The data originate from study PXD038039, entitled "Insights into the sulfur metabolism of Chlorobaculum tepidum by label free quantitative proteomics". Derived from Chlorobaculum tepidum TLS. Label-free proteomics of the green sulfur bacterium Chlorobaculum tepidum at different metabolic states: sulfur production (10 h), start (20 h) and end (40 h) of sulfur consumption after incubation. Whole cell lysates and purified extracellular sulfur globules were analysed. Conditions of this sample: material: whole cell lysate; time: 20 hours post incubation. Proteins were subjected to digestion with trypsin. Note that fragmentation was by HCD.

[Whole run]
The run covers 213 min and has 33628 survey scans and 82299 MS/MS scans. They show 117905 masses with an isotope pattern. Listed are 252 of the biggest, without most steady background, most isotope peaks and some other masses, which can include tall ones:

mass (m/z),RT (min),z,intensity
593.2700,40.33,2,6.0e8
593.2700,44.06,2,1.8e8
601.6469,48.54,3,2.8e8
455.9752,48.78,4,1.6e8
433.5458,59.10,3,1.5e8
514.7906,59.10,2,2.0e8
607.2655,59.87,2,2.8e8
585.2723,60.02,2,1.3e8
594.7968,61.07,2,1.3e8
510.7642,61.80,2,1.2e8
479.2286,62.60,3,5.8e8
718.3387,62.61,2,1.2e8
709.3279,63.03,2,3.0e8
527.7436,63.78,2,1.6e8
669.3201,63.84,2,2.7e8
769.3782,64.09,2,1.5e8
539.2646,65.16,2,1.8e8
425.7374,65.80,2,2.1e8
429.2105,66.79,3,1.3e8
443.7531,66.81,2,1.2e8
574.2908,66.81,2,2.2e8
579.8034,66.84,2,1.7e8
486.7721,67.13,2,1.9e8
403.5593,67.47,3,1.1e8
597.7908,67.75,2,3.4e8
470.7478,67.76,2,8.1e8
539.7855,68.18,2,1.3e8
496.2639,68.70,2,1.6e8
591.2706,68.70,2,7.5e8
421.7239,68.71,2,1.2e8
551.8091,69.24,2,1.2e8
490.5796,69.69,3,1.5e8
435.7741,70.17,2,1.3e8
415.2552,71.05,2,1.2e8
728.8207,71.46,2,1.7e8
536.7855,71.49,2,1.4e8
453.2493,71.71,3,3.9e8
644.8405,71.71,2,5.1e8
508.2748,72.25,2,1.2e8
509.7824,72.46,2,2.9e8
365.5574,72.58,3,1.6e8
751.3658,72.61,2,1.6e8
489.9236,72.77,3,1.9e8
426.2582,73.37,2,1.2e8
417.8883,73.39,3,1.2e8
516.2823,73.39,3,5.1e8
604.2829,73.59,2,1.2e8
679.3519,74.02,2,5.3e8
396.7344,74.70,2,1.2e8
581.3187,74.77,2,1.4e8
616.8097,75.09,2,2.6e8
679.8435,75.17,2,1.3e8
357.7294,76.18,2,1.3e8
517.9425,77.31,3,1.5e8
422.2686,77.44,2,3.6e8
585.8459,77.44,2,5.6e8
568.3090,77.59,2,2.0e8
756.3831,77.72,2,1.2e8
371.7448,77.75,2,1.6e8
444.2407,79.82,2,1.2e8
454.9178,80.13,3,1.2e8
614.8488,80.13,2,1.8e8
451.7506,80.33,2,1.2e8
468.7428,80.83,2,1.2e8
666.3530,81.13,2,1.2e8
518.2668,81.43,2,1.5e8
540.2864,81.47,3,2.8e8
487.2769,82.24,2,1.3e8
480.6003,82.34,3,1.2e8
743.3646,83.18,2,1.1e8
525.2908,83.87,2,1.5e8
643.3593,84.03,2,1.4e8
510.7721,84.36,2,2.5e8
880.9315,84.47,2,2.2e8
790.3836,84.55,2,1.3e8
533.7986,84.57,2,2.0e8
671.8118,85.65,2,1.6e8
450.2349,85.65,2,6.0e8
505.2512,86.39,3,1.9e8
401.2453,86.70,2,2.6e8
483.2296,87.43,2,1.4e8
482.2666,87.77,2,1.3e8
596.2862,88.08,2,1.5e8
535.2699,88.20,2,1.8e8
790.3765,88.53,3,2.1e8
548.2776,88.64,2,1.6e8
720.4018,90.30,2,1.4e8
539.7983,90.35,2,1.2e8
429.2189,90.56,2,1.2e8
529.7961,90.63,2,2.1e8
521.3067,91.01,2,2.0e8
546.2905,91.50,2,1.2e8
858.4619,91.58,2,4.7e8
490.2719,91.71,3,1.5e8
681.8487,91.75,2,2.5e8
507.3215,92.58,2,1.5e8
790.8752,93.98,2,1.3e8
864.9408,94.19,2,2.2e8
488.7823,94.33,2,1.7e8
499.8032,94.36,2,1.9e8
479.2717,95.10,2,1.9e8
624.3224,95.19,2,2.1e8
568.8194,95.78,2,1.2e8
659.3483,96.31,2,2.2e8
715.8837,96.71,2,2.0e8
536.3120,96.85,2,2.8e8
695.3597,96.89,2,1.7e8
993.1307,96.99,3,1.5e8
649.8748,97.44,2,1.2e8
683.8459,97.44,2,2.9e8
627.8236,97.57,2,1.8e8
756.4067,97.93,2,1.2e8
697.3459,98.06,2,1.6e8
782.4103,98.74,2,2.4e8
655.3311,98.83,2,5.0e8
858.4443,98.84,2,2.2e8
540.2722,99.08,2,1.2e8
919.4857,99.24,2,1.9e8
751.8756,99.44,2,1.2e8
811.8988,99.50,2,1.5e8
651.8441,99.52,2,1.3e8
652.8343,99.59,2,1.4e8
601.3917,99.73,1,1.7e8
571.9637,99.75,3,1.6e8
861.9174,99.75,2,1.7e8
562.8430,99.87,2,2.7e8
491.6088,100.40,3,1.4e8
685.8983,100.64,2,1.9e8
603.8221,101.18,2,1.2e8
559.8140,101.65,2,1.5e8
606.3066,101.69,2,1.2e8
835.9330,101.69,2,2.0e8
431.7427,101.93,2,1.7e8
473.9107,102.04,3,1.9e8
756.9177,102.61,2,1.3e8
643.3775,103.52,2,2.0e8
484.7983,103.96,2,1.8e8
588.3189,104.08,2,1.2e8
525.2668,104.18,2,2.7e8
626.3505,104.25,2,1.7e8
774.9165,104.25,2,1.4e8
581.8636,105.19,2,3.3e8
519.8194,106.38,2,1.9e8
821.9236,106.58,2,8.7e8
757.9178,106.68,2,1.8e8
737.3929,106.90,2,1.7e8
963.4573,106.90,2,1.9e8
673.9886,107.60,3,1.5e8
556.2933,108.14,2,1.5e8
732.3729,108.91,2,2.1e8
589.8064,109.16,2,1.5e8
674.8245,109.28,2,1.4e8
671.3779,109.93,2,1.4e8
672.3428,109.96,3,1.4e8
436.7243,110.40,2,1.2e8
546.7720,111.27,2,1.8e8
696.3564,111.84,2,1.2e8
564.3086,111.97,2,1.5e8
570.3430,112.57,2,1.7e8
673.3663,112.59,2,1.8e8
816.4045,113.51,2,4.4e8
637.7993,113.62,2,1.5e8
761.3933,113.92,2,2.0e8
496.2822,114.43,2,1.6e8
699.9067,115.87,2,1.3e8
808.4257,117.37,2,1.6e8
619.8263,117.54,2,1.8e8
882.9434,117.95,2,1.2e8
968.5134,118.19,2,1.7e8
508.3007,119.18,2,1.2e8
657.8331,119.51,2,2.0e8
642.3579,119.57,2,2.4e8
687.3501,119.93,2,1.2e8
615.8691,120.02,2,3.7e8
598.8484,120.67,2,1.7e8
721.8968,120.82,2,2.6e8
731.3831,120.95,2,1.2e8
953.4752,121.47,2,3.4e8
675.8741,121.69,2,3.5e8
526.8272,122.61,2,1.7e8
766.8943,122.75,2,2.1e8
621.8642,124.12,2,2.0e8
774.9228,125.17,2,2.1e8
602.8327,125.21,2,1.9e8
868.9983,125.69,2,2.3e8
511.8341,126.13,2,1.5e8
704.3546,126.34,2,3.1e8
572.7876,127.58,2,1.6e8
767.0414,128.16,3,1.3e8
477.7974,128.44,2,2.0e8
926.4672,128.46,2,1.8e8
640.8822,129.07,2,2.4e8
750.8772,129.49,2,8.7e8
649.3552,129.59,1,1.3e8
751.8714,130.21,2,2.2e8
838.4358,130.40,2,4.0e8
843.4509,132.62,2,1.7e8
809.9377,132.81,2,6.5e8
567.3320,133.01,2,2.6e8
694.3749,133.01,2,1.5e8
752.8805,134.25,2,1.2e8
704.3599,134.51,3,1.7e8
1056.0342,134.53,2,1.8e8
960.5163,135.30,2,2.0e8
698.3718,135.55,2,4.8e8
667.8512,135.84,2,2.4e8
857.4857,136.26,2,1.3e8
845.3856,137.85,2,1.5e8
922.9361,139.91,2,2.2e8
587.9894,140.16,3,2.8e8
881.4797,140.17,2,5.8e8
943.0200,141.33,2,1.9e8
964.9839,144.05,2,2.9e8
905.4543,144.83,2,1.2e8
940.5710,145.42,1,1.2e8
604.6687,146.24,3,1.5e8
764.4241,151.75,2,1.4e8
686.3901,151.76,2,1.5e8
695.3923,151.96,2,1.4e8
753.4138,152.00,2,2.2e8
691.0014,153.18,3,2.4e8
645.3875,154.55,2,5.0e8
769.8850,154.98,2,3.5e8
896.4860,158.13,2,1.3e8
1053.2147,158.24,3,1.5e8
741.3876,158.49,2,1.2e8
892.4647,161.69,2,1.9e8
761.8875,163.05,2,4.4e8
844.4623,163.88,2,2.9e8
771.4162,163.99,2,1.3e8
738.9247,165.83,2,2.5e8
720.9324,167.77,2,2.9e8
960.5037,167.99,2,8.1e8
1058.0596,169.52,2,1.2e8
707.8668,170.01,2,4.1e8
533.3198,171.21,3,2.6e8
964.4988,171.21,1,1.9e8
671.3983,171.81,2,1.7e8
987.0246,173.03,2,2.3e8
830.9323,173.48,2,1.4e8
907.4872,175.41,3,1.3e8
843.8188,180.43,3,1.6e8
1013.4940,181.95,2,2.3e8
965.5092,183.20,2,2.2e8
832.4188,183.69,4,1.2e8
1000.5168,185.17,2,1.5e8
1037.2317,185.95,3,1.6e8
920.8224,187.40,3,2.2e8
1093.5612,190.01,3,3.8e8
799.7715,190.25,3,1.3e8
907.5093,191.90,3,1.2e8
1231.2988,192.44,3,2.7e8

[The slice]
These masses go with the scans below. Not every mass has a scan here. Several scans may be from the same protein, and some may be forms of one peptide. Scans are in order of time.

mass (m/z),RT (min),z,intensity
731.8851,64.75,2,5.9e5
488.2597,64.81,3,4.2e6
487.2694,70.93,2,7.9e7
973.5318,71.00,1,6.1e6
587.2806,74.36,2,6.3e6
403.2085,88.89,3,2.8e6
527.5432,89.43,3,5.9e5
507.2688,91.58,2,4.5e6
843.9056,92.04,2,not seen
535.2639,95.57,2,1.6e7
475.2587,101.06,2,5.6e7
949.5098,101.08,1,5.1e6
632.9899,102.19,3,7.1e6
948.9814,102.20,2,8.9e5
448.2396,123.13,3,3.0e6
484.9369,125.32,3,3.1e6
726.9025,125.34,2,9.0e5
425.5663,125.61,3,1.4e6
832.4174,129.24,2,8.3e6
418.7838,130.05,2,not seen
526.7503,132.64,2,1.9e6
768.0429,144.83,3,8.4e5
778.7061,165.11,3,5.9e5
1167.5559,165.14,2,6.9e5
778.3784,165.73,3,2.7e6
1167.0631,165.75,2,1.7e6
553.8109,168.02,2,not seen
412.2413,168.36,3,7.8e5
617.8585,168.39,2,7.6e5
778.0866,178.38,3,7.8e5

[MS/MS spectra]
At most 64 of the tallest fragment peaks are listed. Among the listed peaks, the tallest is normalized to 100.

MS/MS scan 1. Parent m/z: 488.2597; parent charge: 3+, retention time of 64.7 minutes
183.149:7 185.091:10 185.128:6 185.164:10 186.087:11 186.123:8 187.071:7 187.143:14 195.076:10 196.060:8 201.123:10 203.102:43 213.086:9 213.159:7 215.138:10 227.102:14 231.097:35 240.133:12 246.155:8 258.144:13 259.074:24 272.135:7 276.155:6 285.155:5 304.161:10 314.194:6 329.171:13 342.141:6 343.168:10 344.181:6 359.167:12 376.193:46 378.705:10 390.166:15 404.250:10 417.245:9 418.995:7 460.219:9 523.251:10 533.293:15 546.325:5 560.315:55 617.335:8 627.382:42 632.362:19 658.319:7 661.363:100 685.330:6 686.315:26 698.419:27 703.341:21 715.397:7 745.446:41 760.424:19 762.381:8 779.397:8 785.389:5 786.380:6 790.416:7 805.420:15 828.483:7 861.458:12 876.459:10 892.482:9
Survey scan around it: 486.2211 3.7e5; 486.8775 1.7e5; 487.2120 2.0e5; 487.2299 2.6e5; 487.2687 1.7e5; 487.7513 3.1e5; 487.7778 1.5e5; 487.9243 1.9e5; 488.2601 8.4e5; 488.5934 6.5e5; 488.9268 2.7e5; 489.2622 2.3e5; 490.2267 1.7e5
Explained peaks: 661.363 [y6], 560.315 [y5], 376.193 [y3], 686.315 [b6-NH3], 703.341 [b6], 760.424 [y7], 390.166 [PEY internal], 359.167 [y3-NH3], 186.087 [b2], 343.168 [b6-H2O^2], 523.251 [b5-NH3], 272.135 [y2-NH3], 685.330 [b6-H2O], 785.389 [b7-NH3]
Assignment: QGKPEYVTAISNR, 90%
Source protein: SsrA-binding protein (smpB, Q8KEW8)

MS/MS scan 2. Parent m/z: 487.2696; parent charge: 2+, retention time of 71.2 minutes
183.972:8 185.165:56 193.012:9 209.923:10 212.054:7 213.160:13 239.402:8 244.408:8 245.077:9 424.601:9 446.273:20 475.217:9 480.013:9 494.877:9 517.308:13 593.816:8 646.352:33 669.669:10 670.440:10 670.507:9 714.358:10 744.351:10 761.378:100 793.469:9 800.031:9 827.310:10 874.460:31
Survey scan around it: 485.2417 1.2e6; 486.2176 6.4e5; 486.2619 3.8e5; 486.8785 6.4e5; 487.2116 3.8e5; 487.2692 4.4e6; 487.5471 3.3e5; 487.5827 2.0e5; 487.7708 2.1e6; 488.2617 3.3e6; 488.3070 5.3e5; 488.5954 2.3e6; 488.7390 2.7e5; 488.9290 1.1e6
Explained peaks: 761.378 [y7], 185.165 [a2], 646.352 [y6], 874.460 [y8], 446.273 [y4], 213.160 [b2], 517.308 [y5], 744.351 [y7-NH3], 245.077 [DE internal]
Assignment: VLDEASALR, 99%
Source protein: C_GCAxxG_C_C family protein (CT0642, Q8KEP4)

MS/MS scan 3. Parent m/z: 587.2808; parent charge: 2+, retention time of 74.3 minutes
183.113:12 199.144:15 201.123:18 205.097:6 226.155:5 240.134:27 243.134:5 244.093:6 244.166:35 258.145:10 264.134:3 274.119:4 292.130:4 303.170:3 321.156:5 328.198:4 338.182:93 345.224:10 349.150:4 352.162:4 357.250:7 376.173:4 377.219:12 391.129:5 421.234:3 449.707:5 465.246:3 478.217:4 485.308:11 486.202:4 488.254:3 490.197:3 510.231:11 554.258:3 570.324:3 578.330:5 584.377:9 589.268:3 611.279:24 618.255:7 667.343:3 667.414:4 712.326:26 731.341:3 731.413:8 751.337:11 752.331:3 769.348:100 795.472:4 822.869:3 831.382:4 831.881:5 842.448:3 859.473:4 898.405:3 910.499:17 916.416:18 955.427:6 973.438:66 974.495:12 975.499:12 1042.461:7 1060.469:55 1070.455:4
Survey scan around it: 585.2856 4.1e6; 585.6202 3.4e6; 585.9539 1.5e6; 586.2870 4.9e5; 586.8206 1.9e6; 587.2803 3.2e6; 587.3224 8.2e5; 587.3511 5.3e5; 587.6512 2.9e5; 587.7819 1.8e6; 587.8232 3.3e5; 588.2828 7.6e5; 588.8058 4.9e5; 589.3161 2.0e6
Explained peaks: 769.348 [y7], 338.182 [y2], 973.438 [y9], 1060.469 [y10], 240.134 [b3-H2O], 712.326 [y6], 611.279 [y5], 201.123 [b2], 916.416 [y8], 183.113 [b2-H2O], 510.231 [y4], 751.337 [y7-H2O], 258.145 [b3], 1042.461 [y10-H2O], 205.097 [GF internal], 955.427 [y9-H2O], 321.156 [y2-NH3], 449.707 [y8-H2O^2], 376.173 [y7-H2O^2], 292.130 [SGF internal], 274.119 [SGF-H2O internal], 478.217 [y9-H2O^2], 349.150 [SGFG internal], 898.405 [y8-H2O]
Assignment: LSGFGTTGDYR, 99%
Source protein: Amine oxidase domain-containing protein (CT1357, Q8KCQ6)
Looks chimeric with: VVDQM[Oxidation]VGALPK [z=2] - 199.144 [b2], 244.166 [y2], 357.250 [y3], 485.308 [y5], 584.377 [y6], 589.268 [b5], 731.413 [y7], 859.473 [y8], 974.495 [y9]

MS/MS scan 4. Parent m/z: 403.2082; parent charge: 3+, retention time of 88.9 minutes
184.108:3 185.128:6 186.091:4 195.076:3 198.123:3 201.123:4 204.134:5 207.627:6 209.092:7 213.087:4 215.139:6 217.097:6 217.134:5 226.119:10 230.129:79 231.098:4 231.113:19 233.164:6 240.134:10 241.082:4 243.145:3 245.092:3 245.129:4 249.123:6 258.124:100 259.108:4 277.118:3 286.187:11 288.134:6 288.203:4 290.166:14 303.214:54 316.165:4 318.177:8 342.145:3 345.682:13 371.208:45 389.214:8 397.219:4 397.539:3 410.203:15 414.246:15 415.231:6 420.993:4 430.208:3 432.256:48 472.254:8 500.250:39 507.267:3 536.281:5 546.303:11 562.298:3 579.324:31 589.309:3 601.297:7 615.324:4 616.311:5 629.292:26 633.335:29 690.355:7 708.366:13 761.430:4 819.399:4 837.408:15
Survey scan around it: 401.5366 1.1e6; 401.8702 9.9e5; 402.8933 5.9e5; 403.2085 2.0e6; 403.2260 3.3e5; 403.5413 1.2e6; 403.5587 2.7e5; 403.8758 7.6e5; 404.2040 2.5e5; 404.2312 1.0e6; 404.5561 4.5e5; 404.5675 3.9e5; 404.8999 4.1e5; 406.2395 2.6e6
Explained peaks: 258.124 [b2-H2O], 303.214 [y2], 432.256 [y3], 371.208 [b3-H2O], 500.250 [b4-H2O], 579.324 [y4], 629.292 [b5], 410.203 [y6^2], 414.246 [y3-H2O], 290.166 [y4^2], 345.682 [y5^2], 286.187 [y2-NH3], 389.214 [b3], 601.297 [a5], 690.355 [y5], 415.231 [y3-NH3], 207.627 [y3-H2O^2], 249.123 [FE-CO internal], 819.399 [y6], 259.108 [b2-NH3], 213.087 [EE[Dehydrated]-CO internal], 241.082 [EE[Dehydrated] internal], 562.298 [y4-NH3], 277.118 [FE internal]
Assignment: QFIEE[Dehydrated]FEKR, 50%; or QFIE[Dehydrated]EFEKR, 35%
The doubt is over which residue is modified.
Source protein: C_GCAxxG_C_C family protein (CT0642, Q8KEP4)

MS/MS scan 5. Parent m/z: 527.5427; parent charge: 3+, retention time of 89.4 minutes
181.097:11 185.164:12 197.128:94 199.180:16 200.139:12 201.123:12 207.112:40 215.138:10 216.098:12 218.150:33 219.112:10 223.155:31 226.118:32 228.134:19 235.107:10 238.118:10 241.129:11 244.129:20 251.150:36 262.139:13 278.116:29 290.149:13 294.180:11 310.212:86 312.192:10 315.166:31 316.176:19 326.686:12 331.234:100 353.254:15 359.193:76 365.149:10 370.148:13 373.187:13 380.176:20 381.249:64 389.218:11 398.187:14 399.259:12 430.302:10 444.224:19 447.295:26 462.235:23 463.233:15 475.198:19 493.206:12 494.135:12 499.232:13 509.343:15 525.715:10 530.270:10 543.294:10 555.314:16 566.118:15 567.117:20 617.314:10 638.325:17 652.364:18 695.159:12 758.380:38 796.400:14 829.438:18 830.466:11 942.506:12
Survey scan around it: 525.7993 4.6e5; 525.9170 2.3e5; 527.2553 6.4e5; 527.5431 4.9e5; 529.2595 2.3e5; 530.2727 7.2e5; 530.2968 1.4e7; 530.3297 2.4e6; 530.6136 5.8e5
Explained peaks: 359.193 [y3], 207.112 [a2], 244.129 [y2-H2O], 652.364 [y6], 555.314 [y5], 262.139 [y2], 326.686 [y6^2], 695.159 [b5], 235.107 [b2]
Assignment: AYYDEAYPPVPDK with an iron(III) ion in place of three protons (+52.911 Da); the site is not settled, 90%
Source protein: Uncharacterized protein (CT0118, Q8KG50)

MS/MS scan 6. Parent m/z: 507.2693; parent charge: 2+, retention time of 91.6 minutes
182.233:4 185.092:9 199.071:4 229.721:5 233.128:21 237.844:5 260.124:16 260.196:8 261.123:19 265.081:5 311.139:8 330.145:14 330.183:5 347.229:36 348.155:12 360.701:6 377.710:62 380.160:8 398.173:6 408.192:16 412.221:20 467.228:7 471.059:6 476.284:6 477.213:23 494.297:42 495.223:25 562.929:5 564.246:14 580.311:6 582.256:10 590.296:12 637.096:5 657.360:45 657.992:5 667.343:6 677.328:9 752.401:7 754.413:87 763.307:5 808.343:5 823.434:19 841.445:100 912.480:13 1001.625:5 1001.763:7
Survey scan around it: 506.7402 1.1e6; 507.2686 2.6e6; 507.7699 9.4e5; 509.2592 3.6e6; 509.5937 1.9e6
Explained peaks: 841.445 [y7], 754.413 [y6], 377.710 [y6^2], 657.360 [y5], 494.297 [y4], 347.229 [y3], 495.223 [SPYF internal], 233.128 [PY-CO internal], 412.221 [y7-H2O^2], 823.434 [y7-H2O], 261.123 [PY internal], 260.124 [b3], 408.192 [PYF internal], 330.145 [SPY-H2O internal], 912.480 [y8], 348.155 [SPY internal], 185.092 [SP internal], 380.160 [YFS-H2O internal], 311.139 [YF internal], 260.196 [y2], 398.173 [YFS internal], 476.284 [y4-H2O]
Assignment: TASPYFSIK, 99%
Source protein: Amine oxidase domain-containing protein (CT1357, Q8KCQ6)

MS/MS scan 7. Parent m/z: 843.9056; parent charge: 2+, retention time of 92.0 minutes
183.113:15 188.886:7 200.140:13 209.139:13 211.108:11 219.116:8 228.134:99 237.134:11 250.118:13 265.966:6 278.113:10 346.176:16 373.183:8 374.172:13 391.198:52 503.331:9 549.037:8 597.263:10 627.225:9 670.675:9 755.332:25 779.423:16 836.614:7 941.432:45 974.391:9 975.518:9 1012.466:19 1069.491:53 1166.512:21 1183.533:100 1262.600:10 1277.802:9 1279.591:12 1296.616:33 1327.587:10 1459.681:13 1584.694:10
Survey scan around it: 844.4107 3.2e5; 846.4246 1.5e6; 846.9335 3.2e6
Explained peaks: 1183.533 [y12], 228.134 [b2], 1069.491 [y11], 391.198 [b3], 941.432 [y9], 1296.616 [y13], 755.332 [y7], 1166.512 [y12-NH3], 1012.466 [y10], 200.140 [a2], 374.172 [b3-NH3], 250.118 [NY-CO internal], 1459.681 [y14], 1279.591 [y13-NH3], 211.108 [b2-NH3], 278.113 [NY internal], 597.263 [y5], 373.183 [b3-H2O]
Assignment: INYLNGAVSGTGSYDR, 99%
Source protein: Amine oxidase domain-containing protein (CT1357, Q8KCQ6)

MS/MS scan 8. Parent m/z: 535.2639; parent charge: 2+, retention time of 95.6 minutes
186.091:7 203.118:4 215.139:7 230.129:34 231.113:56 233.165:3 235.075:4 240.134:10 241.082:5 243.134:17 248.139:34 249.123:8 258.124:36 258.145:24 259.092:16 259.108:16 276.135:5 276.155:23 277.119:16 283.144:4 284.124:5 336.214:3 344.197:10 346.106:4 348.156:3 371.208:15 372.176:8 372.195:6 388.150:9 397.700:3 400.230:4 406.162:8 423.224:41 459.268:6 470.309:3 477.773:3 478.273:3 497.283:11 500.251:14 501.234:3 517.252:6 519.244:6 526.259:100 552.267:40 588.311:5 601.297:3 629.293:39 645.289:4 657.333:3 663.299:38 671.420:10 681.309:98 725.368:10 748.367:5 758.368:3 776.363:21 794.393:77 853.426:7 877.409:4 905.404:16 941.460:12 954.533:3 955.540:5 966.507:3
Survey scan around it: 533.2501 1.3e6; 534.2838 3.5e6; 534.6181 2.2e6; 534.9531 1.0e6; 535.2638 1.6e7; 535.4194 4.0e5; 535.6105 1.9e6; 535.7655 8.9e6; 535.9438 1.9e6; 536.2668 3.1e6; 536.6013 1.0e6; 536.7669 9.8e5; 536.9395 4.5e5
Explained peaks: 526.259 [p-H2O^2], 681.309 [y5], 794.393 [y6], 423.224 [y3], 552.267 [y4], 629.293 [b5-H2O], 663.299 [y5-H2O], 258.124 [b2-H2O], 248.139 [a2], 258.145 [y2-H2O], 276.155 [y2], 776.363 [b6-H2O], 243.134 [IE internal], 259.092 [EE internal], 277.119 [EF internal], 905.404 [b7-H2O], 259.108 [b2-NH3], 371.208 [b3-H2O], 500.251 [b4-H2O], 941.460 [y7], 388.150 [EEF-H2O internal], 406.162 [EEF internal], 249.123 [EF-CO internal], 372.176 [IEE internal], 215.139 [IE-CO internal], 519.244 [FIEE internal], 372.195 [b3-NH3], 276.135 [b2], 241.082 [EE-H2O internal], 397.700 [y6^2], 501.234 [b4-NH3]
Assignment: QFIEEFEK, 99%
Source protein: C_GCAxxG_C_C family protein (CT0642, Q8KEP4)
Looks chimeric with: KYFEAIQHEVNAR [z=3] - 459.268 [y4], 588.311 [y5], 725.368 [y6], 853.426 [y7], 966.507 [y8]

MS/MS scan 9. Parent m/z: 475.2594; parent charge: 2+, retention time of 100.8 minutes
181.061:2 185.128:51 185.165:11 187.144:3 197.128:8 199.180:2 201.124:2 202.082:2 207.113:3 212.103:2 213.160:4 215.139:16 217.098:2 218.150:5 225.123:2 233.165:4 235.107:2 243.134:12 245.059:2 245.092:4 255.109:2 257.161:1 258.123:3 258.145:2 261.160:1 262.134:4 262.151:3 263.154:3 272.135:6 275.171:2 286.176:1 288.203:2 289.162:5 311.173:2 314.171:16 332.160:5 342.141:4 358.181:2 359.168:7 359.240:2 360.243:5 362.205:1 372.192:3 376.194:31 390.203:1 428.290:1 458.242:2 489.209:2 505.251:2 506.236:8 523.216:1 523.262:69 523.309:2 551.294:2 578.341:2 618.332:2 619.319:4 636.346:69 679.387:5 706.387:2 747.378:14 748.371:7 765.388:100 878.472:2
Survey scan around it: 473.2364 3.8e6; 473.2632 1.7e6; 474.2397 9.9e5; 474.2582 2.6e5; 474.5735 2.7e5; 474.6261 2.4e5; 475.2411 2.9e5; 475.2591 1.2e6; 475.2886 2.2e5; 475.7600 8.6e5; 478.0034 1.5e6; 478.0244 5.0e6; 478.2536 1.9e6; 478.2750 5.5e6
Explained peaks: 765.388 [y6], 636.346 [y5], 523.262 [y4], 185.128 [b2], 376.194 [y3], 215.139 [LE-CO internal], 314.171 [b3], 747.378 [y6-H2O], 243.134 [LE internal], 506.236 [y4-NH3], 359.168 [y3-NH3], 272.135 [y2-NH3], 289.162 [y2], 262.134 [y4^2], 619.319 [y5-NH3], 233.165 [LF-CO internal], 207.113 [FS-CO internal], 372.192 [ELF-H2O internal], 217.098 [FS-H2O internal], 225.123 [LE-H2O internal], 505.251 [y4-H2O], 878.472 [y7], 202.082 [SN internal], 618.332 [y5-H2O], 358.181 [y3-H2O], 235.107 [FS internal], 261.160 [LF internal], 286.176 [a3], 390.203 [ELF internal]
Assignment: ALELFSNR, 99%
Source protein: C_GCAxxG_C_C family protein (CT0642, Q8KEP4)

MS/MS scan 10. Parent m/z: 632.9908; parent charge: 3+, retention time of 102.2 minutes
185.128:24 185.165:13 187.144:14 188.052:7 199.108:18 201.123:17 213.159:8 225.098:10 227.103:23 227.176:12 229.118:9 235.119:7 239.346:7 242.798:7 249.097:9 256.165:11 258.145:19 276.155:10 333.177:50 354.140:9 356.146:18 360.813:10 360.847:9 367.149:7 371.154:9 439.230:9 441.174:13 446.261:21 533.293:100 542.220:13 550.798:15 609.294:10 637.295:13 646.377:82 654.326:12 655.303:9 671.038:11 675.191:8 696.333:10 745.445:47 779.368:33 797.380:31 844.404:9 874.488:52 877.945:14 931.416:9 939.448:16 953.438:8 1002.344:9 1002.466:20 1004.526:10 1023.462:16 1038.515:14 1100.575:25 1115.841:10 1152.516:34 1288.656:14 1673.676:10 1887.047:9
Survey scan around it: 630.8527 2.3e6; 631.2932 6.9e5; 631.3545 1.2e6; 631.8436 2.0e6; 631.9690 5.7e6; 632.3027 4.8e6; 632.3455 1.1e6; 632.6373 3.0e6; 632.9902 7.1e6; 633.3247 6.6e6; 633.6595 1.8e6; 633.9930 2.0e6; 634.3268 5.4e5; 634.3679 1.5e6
Explained peaks: 533.293 [y5], 646.377 [y6], 874.488 [y8], 333.177 [y3], 745.445 [y7], 1152.516 [b11], 779.368 [b8-H2O], 797.380 [b8], 1100.575 [y10], 185.128 [AI internal], 227.103 [PE internal], 446.261 [y4], 258.145 [y2-H2O], 356.146 [PEE internal], 199.108 [TP internal], 201.123 [IS internal], 550.798 [y10^2], 1288.656 [y12], 877.945 [y16^2], 185.165 [VI-CO internal], 441.174 [SEHS internal], 256.165 [b3], 696.333 [b7], 225.098 [HS internal], 609.294 [b6], 276.155 [y2], 229.118 [EV internal], 354.140 [SEH internal], 213.159 [VI internal]
Assignment: AAISEHSTPEEVISLGEK, 99%
Source protein: Amine oxidase domain-containing protein (CT1357, Q8KCQ6)

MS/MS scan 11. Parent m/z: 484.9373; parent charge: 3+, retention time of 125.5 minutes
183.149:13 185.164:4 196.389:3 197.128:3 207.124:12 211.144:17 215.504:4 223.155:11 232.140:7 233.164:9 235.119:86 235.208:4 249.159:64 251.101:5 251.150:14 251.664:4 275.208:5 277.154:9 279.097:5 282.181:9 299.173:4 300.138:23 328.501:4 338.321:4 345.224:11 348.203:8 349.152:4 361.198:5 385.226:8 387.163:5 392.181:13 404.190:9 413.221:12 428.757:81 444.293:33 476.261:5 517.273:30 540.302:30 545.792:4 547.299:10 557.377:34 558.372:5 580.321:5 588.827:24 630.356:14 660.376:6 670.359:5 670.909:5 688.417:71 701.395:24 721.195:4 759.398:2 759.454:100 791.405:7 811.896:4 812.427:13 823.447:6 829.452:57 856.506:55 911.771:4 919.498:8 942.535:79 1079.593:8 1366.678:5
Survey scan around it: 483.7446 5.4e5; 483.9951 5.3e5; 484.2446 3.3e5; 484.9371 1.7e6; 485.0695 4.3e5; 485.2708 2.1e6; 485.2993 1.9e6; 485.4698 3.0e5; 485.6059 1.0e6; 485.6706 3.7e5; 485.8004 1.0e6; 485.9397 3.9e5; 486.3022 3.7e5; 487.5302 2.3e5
Explained peaks: 942.535 [y8], 249.159 [a2], 829.452 [y7], 540.302 [y9^2], 517.273 [y4], 701.395 [y6], 588.827 [y10^2], 630.356 [y5], 812.427 [y7-NH3], 547.299 [PHIQA internal], 404.190 [y3], 277.154 [b2], 348.203 [PHI internal], 1079.593 [y9], 919.498 [b8-NH3], 823.447 [b7], 387.163 [y3-NH3], 670.359 [y11^2], 476.261 [PHIQ internal]
Assignment: LYPHIQAILNDR, 99%
Source protein: Amine oxidase domain-containing protein (CT1357, Q8KCQ6)
Looks chimeric with: IPAMLVIGR [z=2] - 211.144 [b2], 232.140 [y2], 282.181 [b3], 345.224 [y3], 413.221 [b4], 444.293 [y4], 557.377 [y5], 688.417 [y6], 759.454 [y7], 856.506 [y8]

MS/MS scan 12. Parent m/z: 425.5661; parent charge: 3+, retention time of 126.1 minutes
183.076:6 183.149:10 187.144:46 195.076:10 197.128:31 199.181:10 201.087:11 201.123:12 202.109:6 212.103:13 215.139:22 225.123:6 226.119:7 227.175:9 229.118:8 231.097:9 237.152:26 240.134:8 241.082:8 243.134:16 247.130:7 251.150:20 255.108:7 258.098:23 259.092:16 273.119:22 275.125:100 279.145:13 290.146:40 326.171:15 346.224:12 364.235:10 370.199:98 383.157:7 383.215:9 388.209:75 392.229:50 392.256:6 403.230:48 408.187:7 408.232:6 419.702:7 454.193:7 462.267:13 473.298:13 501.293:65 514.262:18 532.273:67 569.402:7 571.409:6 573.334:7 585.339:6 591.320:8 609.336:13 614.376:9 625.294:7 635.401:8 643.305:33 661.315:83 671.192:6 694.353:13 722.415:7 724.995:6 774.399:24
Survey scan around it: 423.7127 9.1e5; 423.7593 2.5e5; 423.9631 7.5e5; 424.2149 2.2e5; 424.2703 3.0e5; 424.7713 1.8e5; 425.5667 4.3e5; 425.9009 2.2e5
Explained peaks: 275.125 [b2], 370.199 [b3-H2O], 661.315 [y5], 388.209 [b3], 532.273 [y4], 501.293 [b4], 403.230 [y3], 290.146 [y2], 643.305 [y5-H2O], 774.399 [y6], 215.139 [LE-CO internal], 273.119 [y2-NH3], 251.150 [b4^2], 514.262 [y4-H2O], 259.092 [EE internal], 243.134 [LE internal], 473.298 [a4], 201.123 [ID-CO internal], 199.181 [LL-CO internal], 364.235 [HLL internal], 231.097 [EE-CO internal], 227.175 [LL internal], 614.376 [b5], 229.118 [ID internal], 241.082 [EE-H2O internal], 247.130 [a2], 225.123 [LE-H2O internal]
Assignment: HHLLLEEIDR, 99%
Source protein: Amine oxidase domain-containing protein (CT1357, Q8KCQ6)

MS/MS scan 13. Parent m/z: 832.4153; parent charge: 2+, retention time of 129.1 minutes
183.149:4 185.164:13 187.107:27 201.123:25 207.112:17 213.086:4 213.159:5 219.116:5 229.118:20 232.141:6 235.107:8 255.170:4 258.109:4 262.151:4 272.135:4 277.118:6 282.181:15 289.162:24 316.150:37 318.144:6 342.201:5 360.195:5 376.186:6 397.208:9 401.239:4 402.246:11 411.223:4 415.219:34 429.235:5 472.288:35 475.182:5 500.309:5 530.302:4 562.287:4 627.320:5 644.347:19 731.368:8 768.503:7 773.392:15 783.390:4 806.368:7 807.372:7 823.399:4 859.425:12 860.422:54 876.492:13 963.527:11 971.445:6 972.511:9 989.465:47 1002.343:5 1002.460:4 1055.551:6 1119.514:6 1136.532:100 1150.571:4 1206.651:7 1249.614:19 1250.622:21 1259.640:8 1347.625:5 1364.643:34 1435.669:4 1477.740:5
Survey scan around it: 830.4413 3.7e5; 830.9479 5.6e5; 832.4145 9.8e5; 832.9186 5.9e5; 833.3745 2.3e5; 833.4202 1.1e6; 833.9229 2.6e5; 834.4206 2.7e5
Explained peaks: 1136.532 [y10], 860.422 [y8], 989.465 [y9], 316.150 [SID internal], 415.219 [b4], 1364.643 [y12], 187.107 [b2], 201.123 [SI internal], 289.162 [y3], 1250.622 [y11 isotope], 229.118 [ID internal], 1249.614 [y11], 644.347 [y6], 282.181 [b3-H2O], 773.392 [y7], 402.246 [y4], 397.208 [b4-H2O], 971.445 [y9-H2O], 376.186 [DIF internal], 1119.514 [y10-NH3], 277.118 [FE internal], 232.141 [y2], 429.235 [SIDI internal], 1347.625 [y12-NH3], 1477.740 [y13], 342.201 [IDI internal], 627.320 [y6-NH3], 530.302 [y5], 272.135 [y3-NH3]
Assignment: VSIDIFESENQIGGR, 99%
Source protein: Amine oxidase domain-containing protein (CT1357, Q8KCQ6)

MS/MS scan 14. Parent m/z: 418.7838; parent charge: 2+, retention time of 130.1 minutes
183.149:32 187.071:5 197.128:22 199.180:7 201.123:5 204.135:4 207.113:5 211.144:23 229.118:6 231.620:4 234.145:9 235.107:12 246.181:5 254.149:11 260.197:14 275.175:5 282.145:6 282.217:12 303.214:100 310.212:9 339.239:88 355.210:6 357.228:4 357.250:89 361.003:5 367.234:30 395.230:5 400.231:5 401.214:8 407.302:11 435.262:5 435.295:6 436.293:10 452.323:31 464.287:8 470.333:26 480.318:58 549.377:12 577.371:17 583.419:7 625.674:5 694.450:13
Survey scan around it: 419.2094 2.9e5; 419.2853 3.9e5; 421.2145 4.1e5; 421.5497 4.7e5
Explained peaks: 357.250 [y3], 339.239 [y3-H2O], 480.318 [b5], 452.323 [y4-H2O], 367.234 [b4], 470.333 [y4], 577.371 [b6], 260.197 [y2], 549.377 [a6], 254.149 [b3], 310.212 [LT[Dehydrated]L internal], 583.419 [y5]
Assignment: GLT[Dehydrated]LIPLK, 85%
Source protein: SsrA-binding protein (smpB, Q8KEW8)

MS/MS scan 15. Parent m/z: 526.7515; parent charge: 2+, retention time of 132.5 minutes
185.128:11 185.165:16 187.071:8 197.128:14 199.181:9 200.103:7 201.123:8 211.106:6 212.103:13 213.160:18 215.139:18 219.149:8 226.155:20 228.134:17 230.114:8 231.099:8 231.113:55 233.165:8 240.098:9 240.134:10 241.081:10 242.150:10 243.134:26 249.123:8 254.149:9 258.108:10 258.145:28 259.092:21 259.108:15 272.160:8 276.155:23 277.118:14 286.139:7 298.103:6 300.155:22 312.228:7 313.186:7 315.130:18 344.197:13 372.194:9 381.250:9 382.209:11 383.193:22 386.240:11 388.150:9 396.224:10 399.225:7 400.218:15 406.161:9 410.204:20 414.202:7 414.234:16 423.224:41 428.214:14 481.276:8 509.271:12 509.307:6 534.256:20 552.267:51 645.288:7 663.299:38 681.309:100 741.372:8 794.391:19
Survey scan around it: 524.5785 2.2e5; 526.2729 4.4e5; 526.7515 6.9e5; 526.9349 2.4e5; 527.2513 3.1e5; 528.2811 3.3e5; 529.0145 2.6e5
Relative to scan 8, this peptide measures about 17.02 Da lighter. Recurring here: scan 8's y2, y3, y4, y5 and y6. Shifted by that mass: scan 8's b2 to 259.108.
Explained peaks: 681.309 [y5], 231.113 [a2], 552.267 [y4], 423.224 [y3], 663.299 [y5-H2O], 258.145 [y2-H2O], 243.134 [IE internal], 276.155 [y2], 259.092 [EE internal], 534.256 [y4-H2O], 794.391 [y6], 215.139 [IE-CO internal], 259.108 [b2], 277.118 [EF internal], 344.197 [a3], 241.081 [EE-H2O internal], 406.161 [EEF internal], 372.194 [b3], 388.150 [EEF-H2O internal], 249.123 [EF-CO internal], 231.099 [EE-CO internal]
Assignment: [Gln->pyro-Glu]-QFIEEFEK, 99%
Source protein: C_GCAxxG_C_C family protein (CT0642, Q8KEP4)

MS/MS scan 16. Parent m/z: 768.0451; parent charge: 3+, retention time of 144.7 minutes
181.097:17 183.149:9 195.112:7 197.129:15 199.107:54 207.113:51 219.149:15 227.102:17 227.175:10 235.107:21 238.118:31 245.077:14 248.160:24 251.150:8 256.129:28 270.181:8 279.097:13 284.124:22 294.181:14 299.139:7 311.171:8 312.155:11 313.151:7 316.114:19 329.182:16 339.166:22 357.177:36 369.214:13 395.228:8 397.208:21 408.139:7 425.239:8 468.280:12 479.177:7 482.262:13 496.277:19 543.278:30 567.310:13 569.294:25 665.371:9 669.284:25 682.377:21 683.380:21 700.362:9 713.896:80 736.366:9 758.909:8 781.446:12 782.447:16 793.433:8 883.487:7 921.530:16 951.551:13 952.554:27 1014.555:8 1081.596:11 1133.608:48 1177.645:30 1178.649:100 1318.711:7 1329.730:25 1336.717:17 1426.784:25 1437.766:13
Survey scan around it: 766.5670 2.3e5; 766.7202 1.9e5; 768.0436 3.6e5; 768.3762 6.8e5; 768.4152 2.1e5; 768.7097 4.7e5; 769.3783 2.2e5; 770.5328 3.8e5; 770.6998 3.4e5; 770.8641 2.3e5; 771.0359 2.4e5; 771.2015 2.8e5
Explained peaks: 713.896 [y12^2], 207.113 [a2], 1133.608 [y9], 1426.784 [y12], 1329.730 [y11], 235.107 [b2], 316.114 [DEA internal], 921.530 [y7], 294.181 [PPV internal], 567.310 [y9^2], 312.155 [VPD internal], 665.371 [y11^2], 793.433 [y6], 408.139 [YDE internal], 479.177 [YDEA internal]
Assignment: AYYDEAYPPVPDKATLFWR, 90%
Source protein: Uncharacterized protein (CT0118, Q8KG50)

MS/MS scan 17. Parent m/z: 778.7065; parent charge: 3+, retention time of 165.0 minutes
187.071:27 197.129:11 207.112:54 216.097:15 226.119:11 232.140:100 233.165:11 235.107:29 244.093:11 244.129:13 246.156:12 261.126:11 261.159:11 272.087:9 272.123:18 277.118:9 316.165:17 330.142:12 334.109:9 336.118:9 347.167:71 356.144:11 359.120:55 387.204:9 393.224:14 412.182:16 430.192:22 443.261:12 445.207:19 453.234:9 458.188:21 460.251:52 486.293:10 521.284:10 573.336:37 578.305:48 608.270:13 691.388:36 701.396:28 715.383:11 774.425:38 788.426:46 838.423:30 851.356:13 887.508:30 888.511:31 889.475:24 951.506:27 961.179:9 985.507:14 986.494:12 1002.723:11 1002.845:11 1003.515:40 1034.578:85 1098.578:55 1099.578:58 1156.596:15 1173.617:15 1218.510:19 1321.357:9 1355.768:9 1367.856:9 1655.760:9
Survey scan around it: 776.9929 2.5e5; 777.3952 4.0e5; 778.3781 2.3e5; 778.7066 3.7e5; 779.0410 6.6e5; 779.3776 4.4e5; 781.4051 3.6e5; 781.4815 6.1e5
Explained peaks: 232.140 [y2], 347.167 [y3], 1099.578 [y10-NH3], 207.112 [a2], 460.251 [y4], 578.305 [y11-H2O^2], 788.426 [y7], 1003.515 [y9], 573.336 [y5], 235.107 [b2], 701.396 [y6], 889.475 [y8], 1218.510 [b11], 445.207 [PAFE internal], 316.165 [PAF internal], 216.097 [NT internal], 1156.596 [y11-NH3], 1173.617 [y11], 985.507 [y9-H2O], 608.270 [PAFEY internal], 851.356 [b8], 986.494 [y9-NH3], 330.142 [y3-NH3], 277.118 [FE internal], 336.118 [YGD internal]
Assignment: AYGDPAFEYFGINTSQLIN[Deamidated]GR, 99%
Source protein: Amine oxidase domain-containing protein (CT1357, Q8KCQ6)

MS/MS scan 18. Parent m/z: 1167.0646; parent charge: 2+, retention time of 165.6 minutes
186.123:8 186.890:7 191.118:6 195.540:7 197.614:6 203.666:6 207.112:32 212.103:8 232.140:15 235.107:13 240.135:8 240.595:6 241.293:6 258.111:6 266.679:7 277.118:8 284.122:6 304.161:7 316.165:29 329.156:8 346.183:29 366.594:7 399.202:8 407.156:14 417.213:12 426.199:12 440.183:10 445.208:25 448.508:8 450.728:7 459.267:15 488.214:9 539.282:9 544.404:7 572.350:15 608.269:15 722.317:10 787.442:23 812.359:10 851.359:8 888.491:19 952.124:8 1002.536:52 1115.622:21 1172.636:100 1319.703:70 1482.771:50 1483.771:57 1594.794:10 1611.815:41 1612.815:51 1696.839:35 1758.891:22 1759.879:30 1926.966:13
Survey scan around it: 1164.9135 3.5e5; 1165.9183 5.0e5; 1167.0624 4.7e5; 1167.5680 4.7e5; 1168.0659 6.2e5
Compared with scan 17, the neutral mass is about 0.98 Da lighter. Shared peaks include that scan's b2, b8 and y2. Moved by the same mass: that scan's y3 to 346.183, y4 to 459.267, y5 to 572.350, y7 to 787.442, y8 to 888.491.
Explained peaks: 1172.636 [y11], 1319.703 [y12], 1483.771 [y13 isotope], 1002.536 [y9], 1612.815 [y14 isotope], 1482.771 [y13], 1611.815 [y14], 207.112 [a2], 346.183 [y3], 316.165 [PAF internal], 445.208 [PAFE internal], 787.442 [y7], 1758.891 [y15], 1115.622 [y10], 888.491 [y8], 232.140 [y2], 572.350 [y5], 459.267 [y4], 608.269 [PAFEY internal], 407.156 [b4], 235.107 [b2], 1926.966 [y17], 1594.794 [y14-NH3], 722.317 [b7], 440.183 [FEY internal], 329.156 [y3-NH3], 277.118 [FE internal], 851.359 [b8], 284.122 [DPA internal]
Assignment: AYGDPAFEYFGINTSQLINGR, 99%
Source protein: Amine oxidase domain-containing protein (CT1357, Q8KCQ6)

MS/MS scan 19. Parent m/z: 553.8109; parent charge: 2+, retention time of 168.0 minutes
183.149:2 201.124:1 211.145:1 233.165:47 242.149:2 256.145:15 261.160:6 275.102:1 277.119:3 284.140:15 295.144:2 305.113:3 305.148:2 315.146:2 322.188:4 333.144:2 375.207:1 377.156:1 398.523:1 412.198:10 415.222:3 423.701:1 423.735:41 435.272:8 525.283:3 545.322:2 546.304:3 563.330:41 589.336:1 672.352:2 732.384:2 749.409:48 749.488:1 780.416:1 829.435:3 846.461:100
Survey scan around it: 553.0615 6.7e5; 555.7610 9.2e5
Explained peaks: 846.461 [y6], 749.409 [y5], 233.165 [a2], 563.330 [y4], 423.735 [y6^2], 256.145 [PW-CO internal], 284.140 [PW internal], 412.198 [PWQ internal], 435.272 [y3], 261.160 [b2], 322.188 [y2], 829.435 [y6-NH3], 525.283 [IPWQ internal], 546.304 [y4-NH3], 415.222 [y6-NH3^2], 545.322 [y4-H2O], 183.149 [IP-CO internal], 315.146 [WQ internal], 732.384 [y5-NH3], 672.352 [b5], 242.149 [QL internal], 211.145 [IP internal], 375.207 [y5^2]
Assignment: FIPWQLFR, 99%
Source protein: Uncharacterized protein (CT0118, Q8KG50)

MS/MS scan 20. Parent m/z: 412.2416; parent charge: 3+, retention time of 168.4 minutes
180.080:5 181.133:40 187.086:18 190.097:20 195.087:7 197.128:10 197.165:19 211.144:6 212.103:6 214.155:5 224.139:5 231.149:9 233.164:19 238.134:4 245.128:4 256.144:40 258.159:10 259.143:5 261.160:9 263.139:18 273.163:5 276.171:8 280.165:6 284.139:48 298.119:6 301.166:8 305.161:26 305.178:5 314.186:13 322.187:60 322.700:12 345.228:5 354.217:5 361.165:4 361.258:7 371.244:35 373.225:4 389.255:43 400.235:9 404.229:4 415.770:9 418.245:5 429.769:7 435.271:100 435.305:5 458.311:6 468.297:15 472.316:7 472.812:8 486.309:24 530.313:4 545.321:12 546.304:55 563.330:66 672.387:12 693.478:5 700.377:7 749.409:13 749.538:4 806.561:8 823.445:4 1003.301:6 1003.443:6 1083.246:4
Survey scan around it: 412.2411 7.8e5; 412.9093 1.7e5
Relative to scan 19, the neutral mass is about 128.10 Da heavier. Recurring here: scan 19's y2, y3, y4 and y5. Moved by the same mass: that scan's b2 to 389.255 (b3 here).
Explained peaks: 435.271 [y3], 563.330 [y4], 322.187 [y2], 546.304 [y4-NH3], 284.139 [PW internal], 389.255 [b3], 256.144 [PW-CO internal], 371.244 [b3-H2O], 305.161 [y2-NH3], 486.309 [b4], 233.164 [FI-CO internal], 468.297 [b4-H2O], 749.409 [y5], 672.387 [b5], 545.321 [y4-H2O], 258.159 [b2-H2O], 261.160 [FI internal], 276.171 [b2], 361.258 [a3], 458.311 [a4], 211.144 [IP internal], 259.143 [b2-NH3], 418.245 [y3-NH3]
Assignment: KFIPWQLFR, 99%
Source protein: Uncharacterized protein (CT0118, Q8KG50)

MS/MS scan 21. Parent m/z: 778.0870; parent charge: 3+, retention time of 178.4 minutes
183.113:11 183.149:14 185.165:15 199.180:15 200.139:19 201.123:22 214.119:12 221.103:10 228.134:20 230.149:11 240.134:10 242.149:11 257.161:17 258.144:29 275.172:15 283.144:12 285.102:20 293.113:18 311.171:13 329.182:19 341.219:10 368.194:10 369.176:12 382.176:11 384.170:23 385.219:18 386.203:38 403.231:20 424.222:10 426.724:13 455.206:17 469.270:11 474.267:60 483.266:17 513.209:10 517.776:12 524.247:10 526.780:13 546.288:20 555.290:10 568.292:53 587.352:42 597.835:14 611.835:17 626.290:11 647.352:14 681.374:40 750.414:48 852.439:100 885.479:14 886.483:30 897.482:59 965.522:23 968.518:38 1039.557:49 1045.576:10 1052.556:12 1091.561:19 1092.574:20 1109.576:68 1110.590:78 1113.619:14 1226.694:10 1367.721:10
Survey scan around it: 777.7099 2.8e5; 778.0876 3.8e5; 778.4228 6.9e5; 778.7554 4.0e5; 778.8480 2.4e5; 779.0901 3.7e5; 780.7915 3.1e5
Explained peaks: 852.439 [b9], 1110.590 [y10], 1109.576 [b12], 474.267 [y4], 897.482 [y7], 568.292 [b5], 1039.557 [y9], 750.414 [y6], 587.352 [y5], 681.374 [b6], 968.518 [y8], 386.203 [y3-NH3], 258.144 [y2-NH3], 384.170 [b3], 965.522 [b10], 201.123 [IS internal], 228.134 [IGG internal], 546.288 [b12-H2O^2], 285.102 [b2], 1092.574 [b12-H2O isotope], 403.231 [y3], 329.182 [SGIA internal], 1091.561 [b12-H2O], 385.219 [y3-H2O], 455.206 [b4], 483.266 [b10^2], 611.835 [b13^2], 257.161 [y2-H2O], 275.172 [y2], 647.352 [b14^2], 526.780 [b11^2], 426.724 [b9^2], 1052.556 [b11], 214.119 [AAA internal], 517.776 [b11-H2O^2], 382.176 [AFY internal], 183.113 [IS-H2O internal], 242.149 [GIA internal], 424.222 [FYL internal], 555.290 [b12^2], 1045.576 [b12-CH4SO], 221.103 [b2-CH4SO], 1367.721 [y13], 341.219 [IIGG internal]
Assignment: M[Oxidation]HVAIIGGGISGIAAAFYLAQQK, 99%
Source protein: Amine oxidase domain-containing protein (CT1357, Q8KCQ6)

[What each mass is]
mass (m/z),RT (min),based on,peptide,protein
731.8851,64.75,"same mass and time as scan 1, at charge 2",QGKPEYVTAISNR,smpB
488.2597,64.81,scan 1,QGKPEYVTAISNR,smpB
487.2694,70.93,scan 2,VLDEASALR,C_GCAxxG_C_C family protein (Q8KEP4)
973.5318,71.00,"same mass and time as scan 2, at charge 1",VLDEASALR,C_GCAxxG_C_C family protein (Q8KEP4)
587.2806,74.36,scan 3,LSGFGTTGDYR,Amine oxidase domain-containing protein (Q8KCQ6)
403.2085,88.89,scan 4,QFIEE[Dehydrated]FEKR (site uncertain),C_GCAxxG_C_C family protein (Q8KEP4)
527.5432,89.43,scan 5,AYYDEAYPPVPDK with an iron(III) ion in place of three protons (+52.911 Da); the site is not settled,Uncharacterized protein (Q8KG50)
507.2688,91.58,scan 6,TASPYFSIK,Amine oxidase domain-containing protein (Q8KCQ6)
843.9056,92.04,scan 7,INYLNGAVSGTGSYDR,Amine oxidase domain-containing protein (Q8KCQ6)
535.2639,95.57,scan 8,QFIEEFEK,C_GCAxxG_C_C family protein (Q8KEP4)
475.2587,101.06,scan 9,ALELFSNR,C_GCAxxG_C_C family protein (Q8KEP4)
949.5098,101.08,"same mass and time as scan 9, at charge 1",ALELFSNR,C_GCAxxG_C_C family protein (Q8KEP4)
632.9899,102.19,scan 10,AAISEHSTPEEVISLGEK,Amine oxidase domain-containing protein (Q8KCQ6)
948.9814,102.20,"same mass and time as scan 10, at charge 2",AAISEHSTPEEVISLGEK,Amine oxidase domain-containing protein (Q8KCQ6)
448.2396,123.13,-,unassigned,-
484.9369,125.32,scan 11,LYPHIQAILNDR,Amine oxidase domain-containing protein (Q8KCQ6)
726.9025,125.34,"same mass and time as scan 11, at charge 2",LYPHIQAILNDR,Amine oxidase domain-containing protein (Q8KCQ6)
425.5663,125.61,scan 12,HHLLLEEIDR,Amine oxidase domain-containing protein (Q8KCQ6)
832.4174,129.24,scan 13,VSIDIFESENQIGGR,Amine oxidase domain-containing protein (Q8KCQ6)
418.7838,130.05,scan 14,GLT[Dehydrated]LIPLK,smpB
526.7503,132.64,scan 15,[Gln->pyro-Glu]-QFIEEFEK,C_GCAxxG_C_C family protein (Q8KEP4)
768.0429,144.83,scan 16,AYYDEAYPPVPDKATLFWR,Uncharacterized protein (Q8KG50)
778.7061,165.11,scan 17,AYGDPAFEYFGINTSQLIN[Deamidated]GR,Amine oxidase domain-containing protein (Q8KCQ6)
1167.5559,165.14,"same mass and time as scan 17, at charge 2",AYGDPAFEYFGINTSQLIN[Deamidated]GR,Amine oxidase domain-containing protein (Q8KCQ6)
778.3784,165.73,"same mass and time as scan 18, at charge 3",AYGDPAFEYFGINTSQLINGR,Amine oxidase domain-containing protein (Q8KCQ6)
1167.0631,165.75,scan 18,AYGDPAFEYFGINTSQLINGR,Amine oxidase domain-containing protein (Q8KCQ6)
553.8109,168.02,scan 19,FIPWQLFR,Uncharacterized protein (Q8KG50)
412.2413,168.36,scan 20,KFIPWQLFR,Uncharacterized protein (Q8KG50)
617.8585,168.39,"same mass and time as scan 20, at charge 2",KFIPWQLFR,Uncharacterized protein (Q8KG50)
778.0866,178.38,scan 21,M[Oxidation]HVAIIGGGISGIAAAFYLAQQK,Amine oxidase domain-containing protein (Q8KCQ6)

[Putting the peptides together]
- Scans 1 and 14: 2 peptides of SsrA-binding protein (smpB, Q8KEW8). These scans cover residues 5-17 and 106-113 of its 157 residues.
- Scans 2, 4, 8, 9 and 15: 4 peptides of C_GCAxxG_C_C family protein (CT0642, Q8KEP4). These scans cover residues 7-14, 30-38 and 89-97 of its 149 residues.
- Scans 3, 6, 7, 10, 11, 12, 13, 17, 18 and 21: 9 peptides of Amine oxidase domain-containing protein (CT1357, Q8KCQ6). These scans cover residues 1-38, 69-89, 119-130, 240-255, 340-366, 389-398 and 403-413 of its 437 residues.
- Scans 5, 16, 19 and 20: 4 peptides of Uncharacterized protein (CT0118, Q8KG50). These scans cover residues 8-35 of its 52 residues.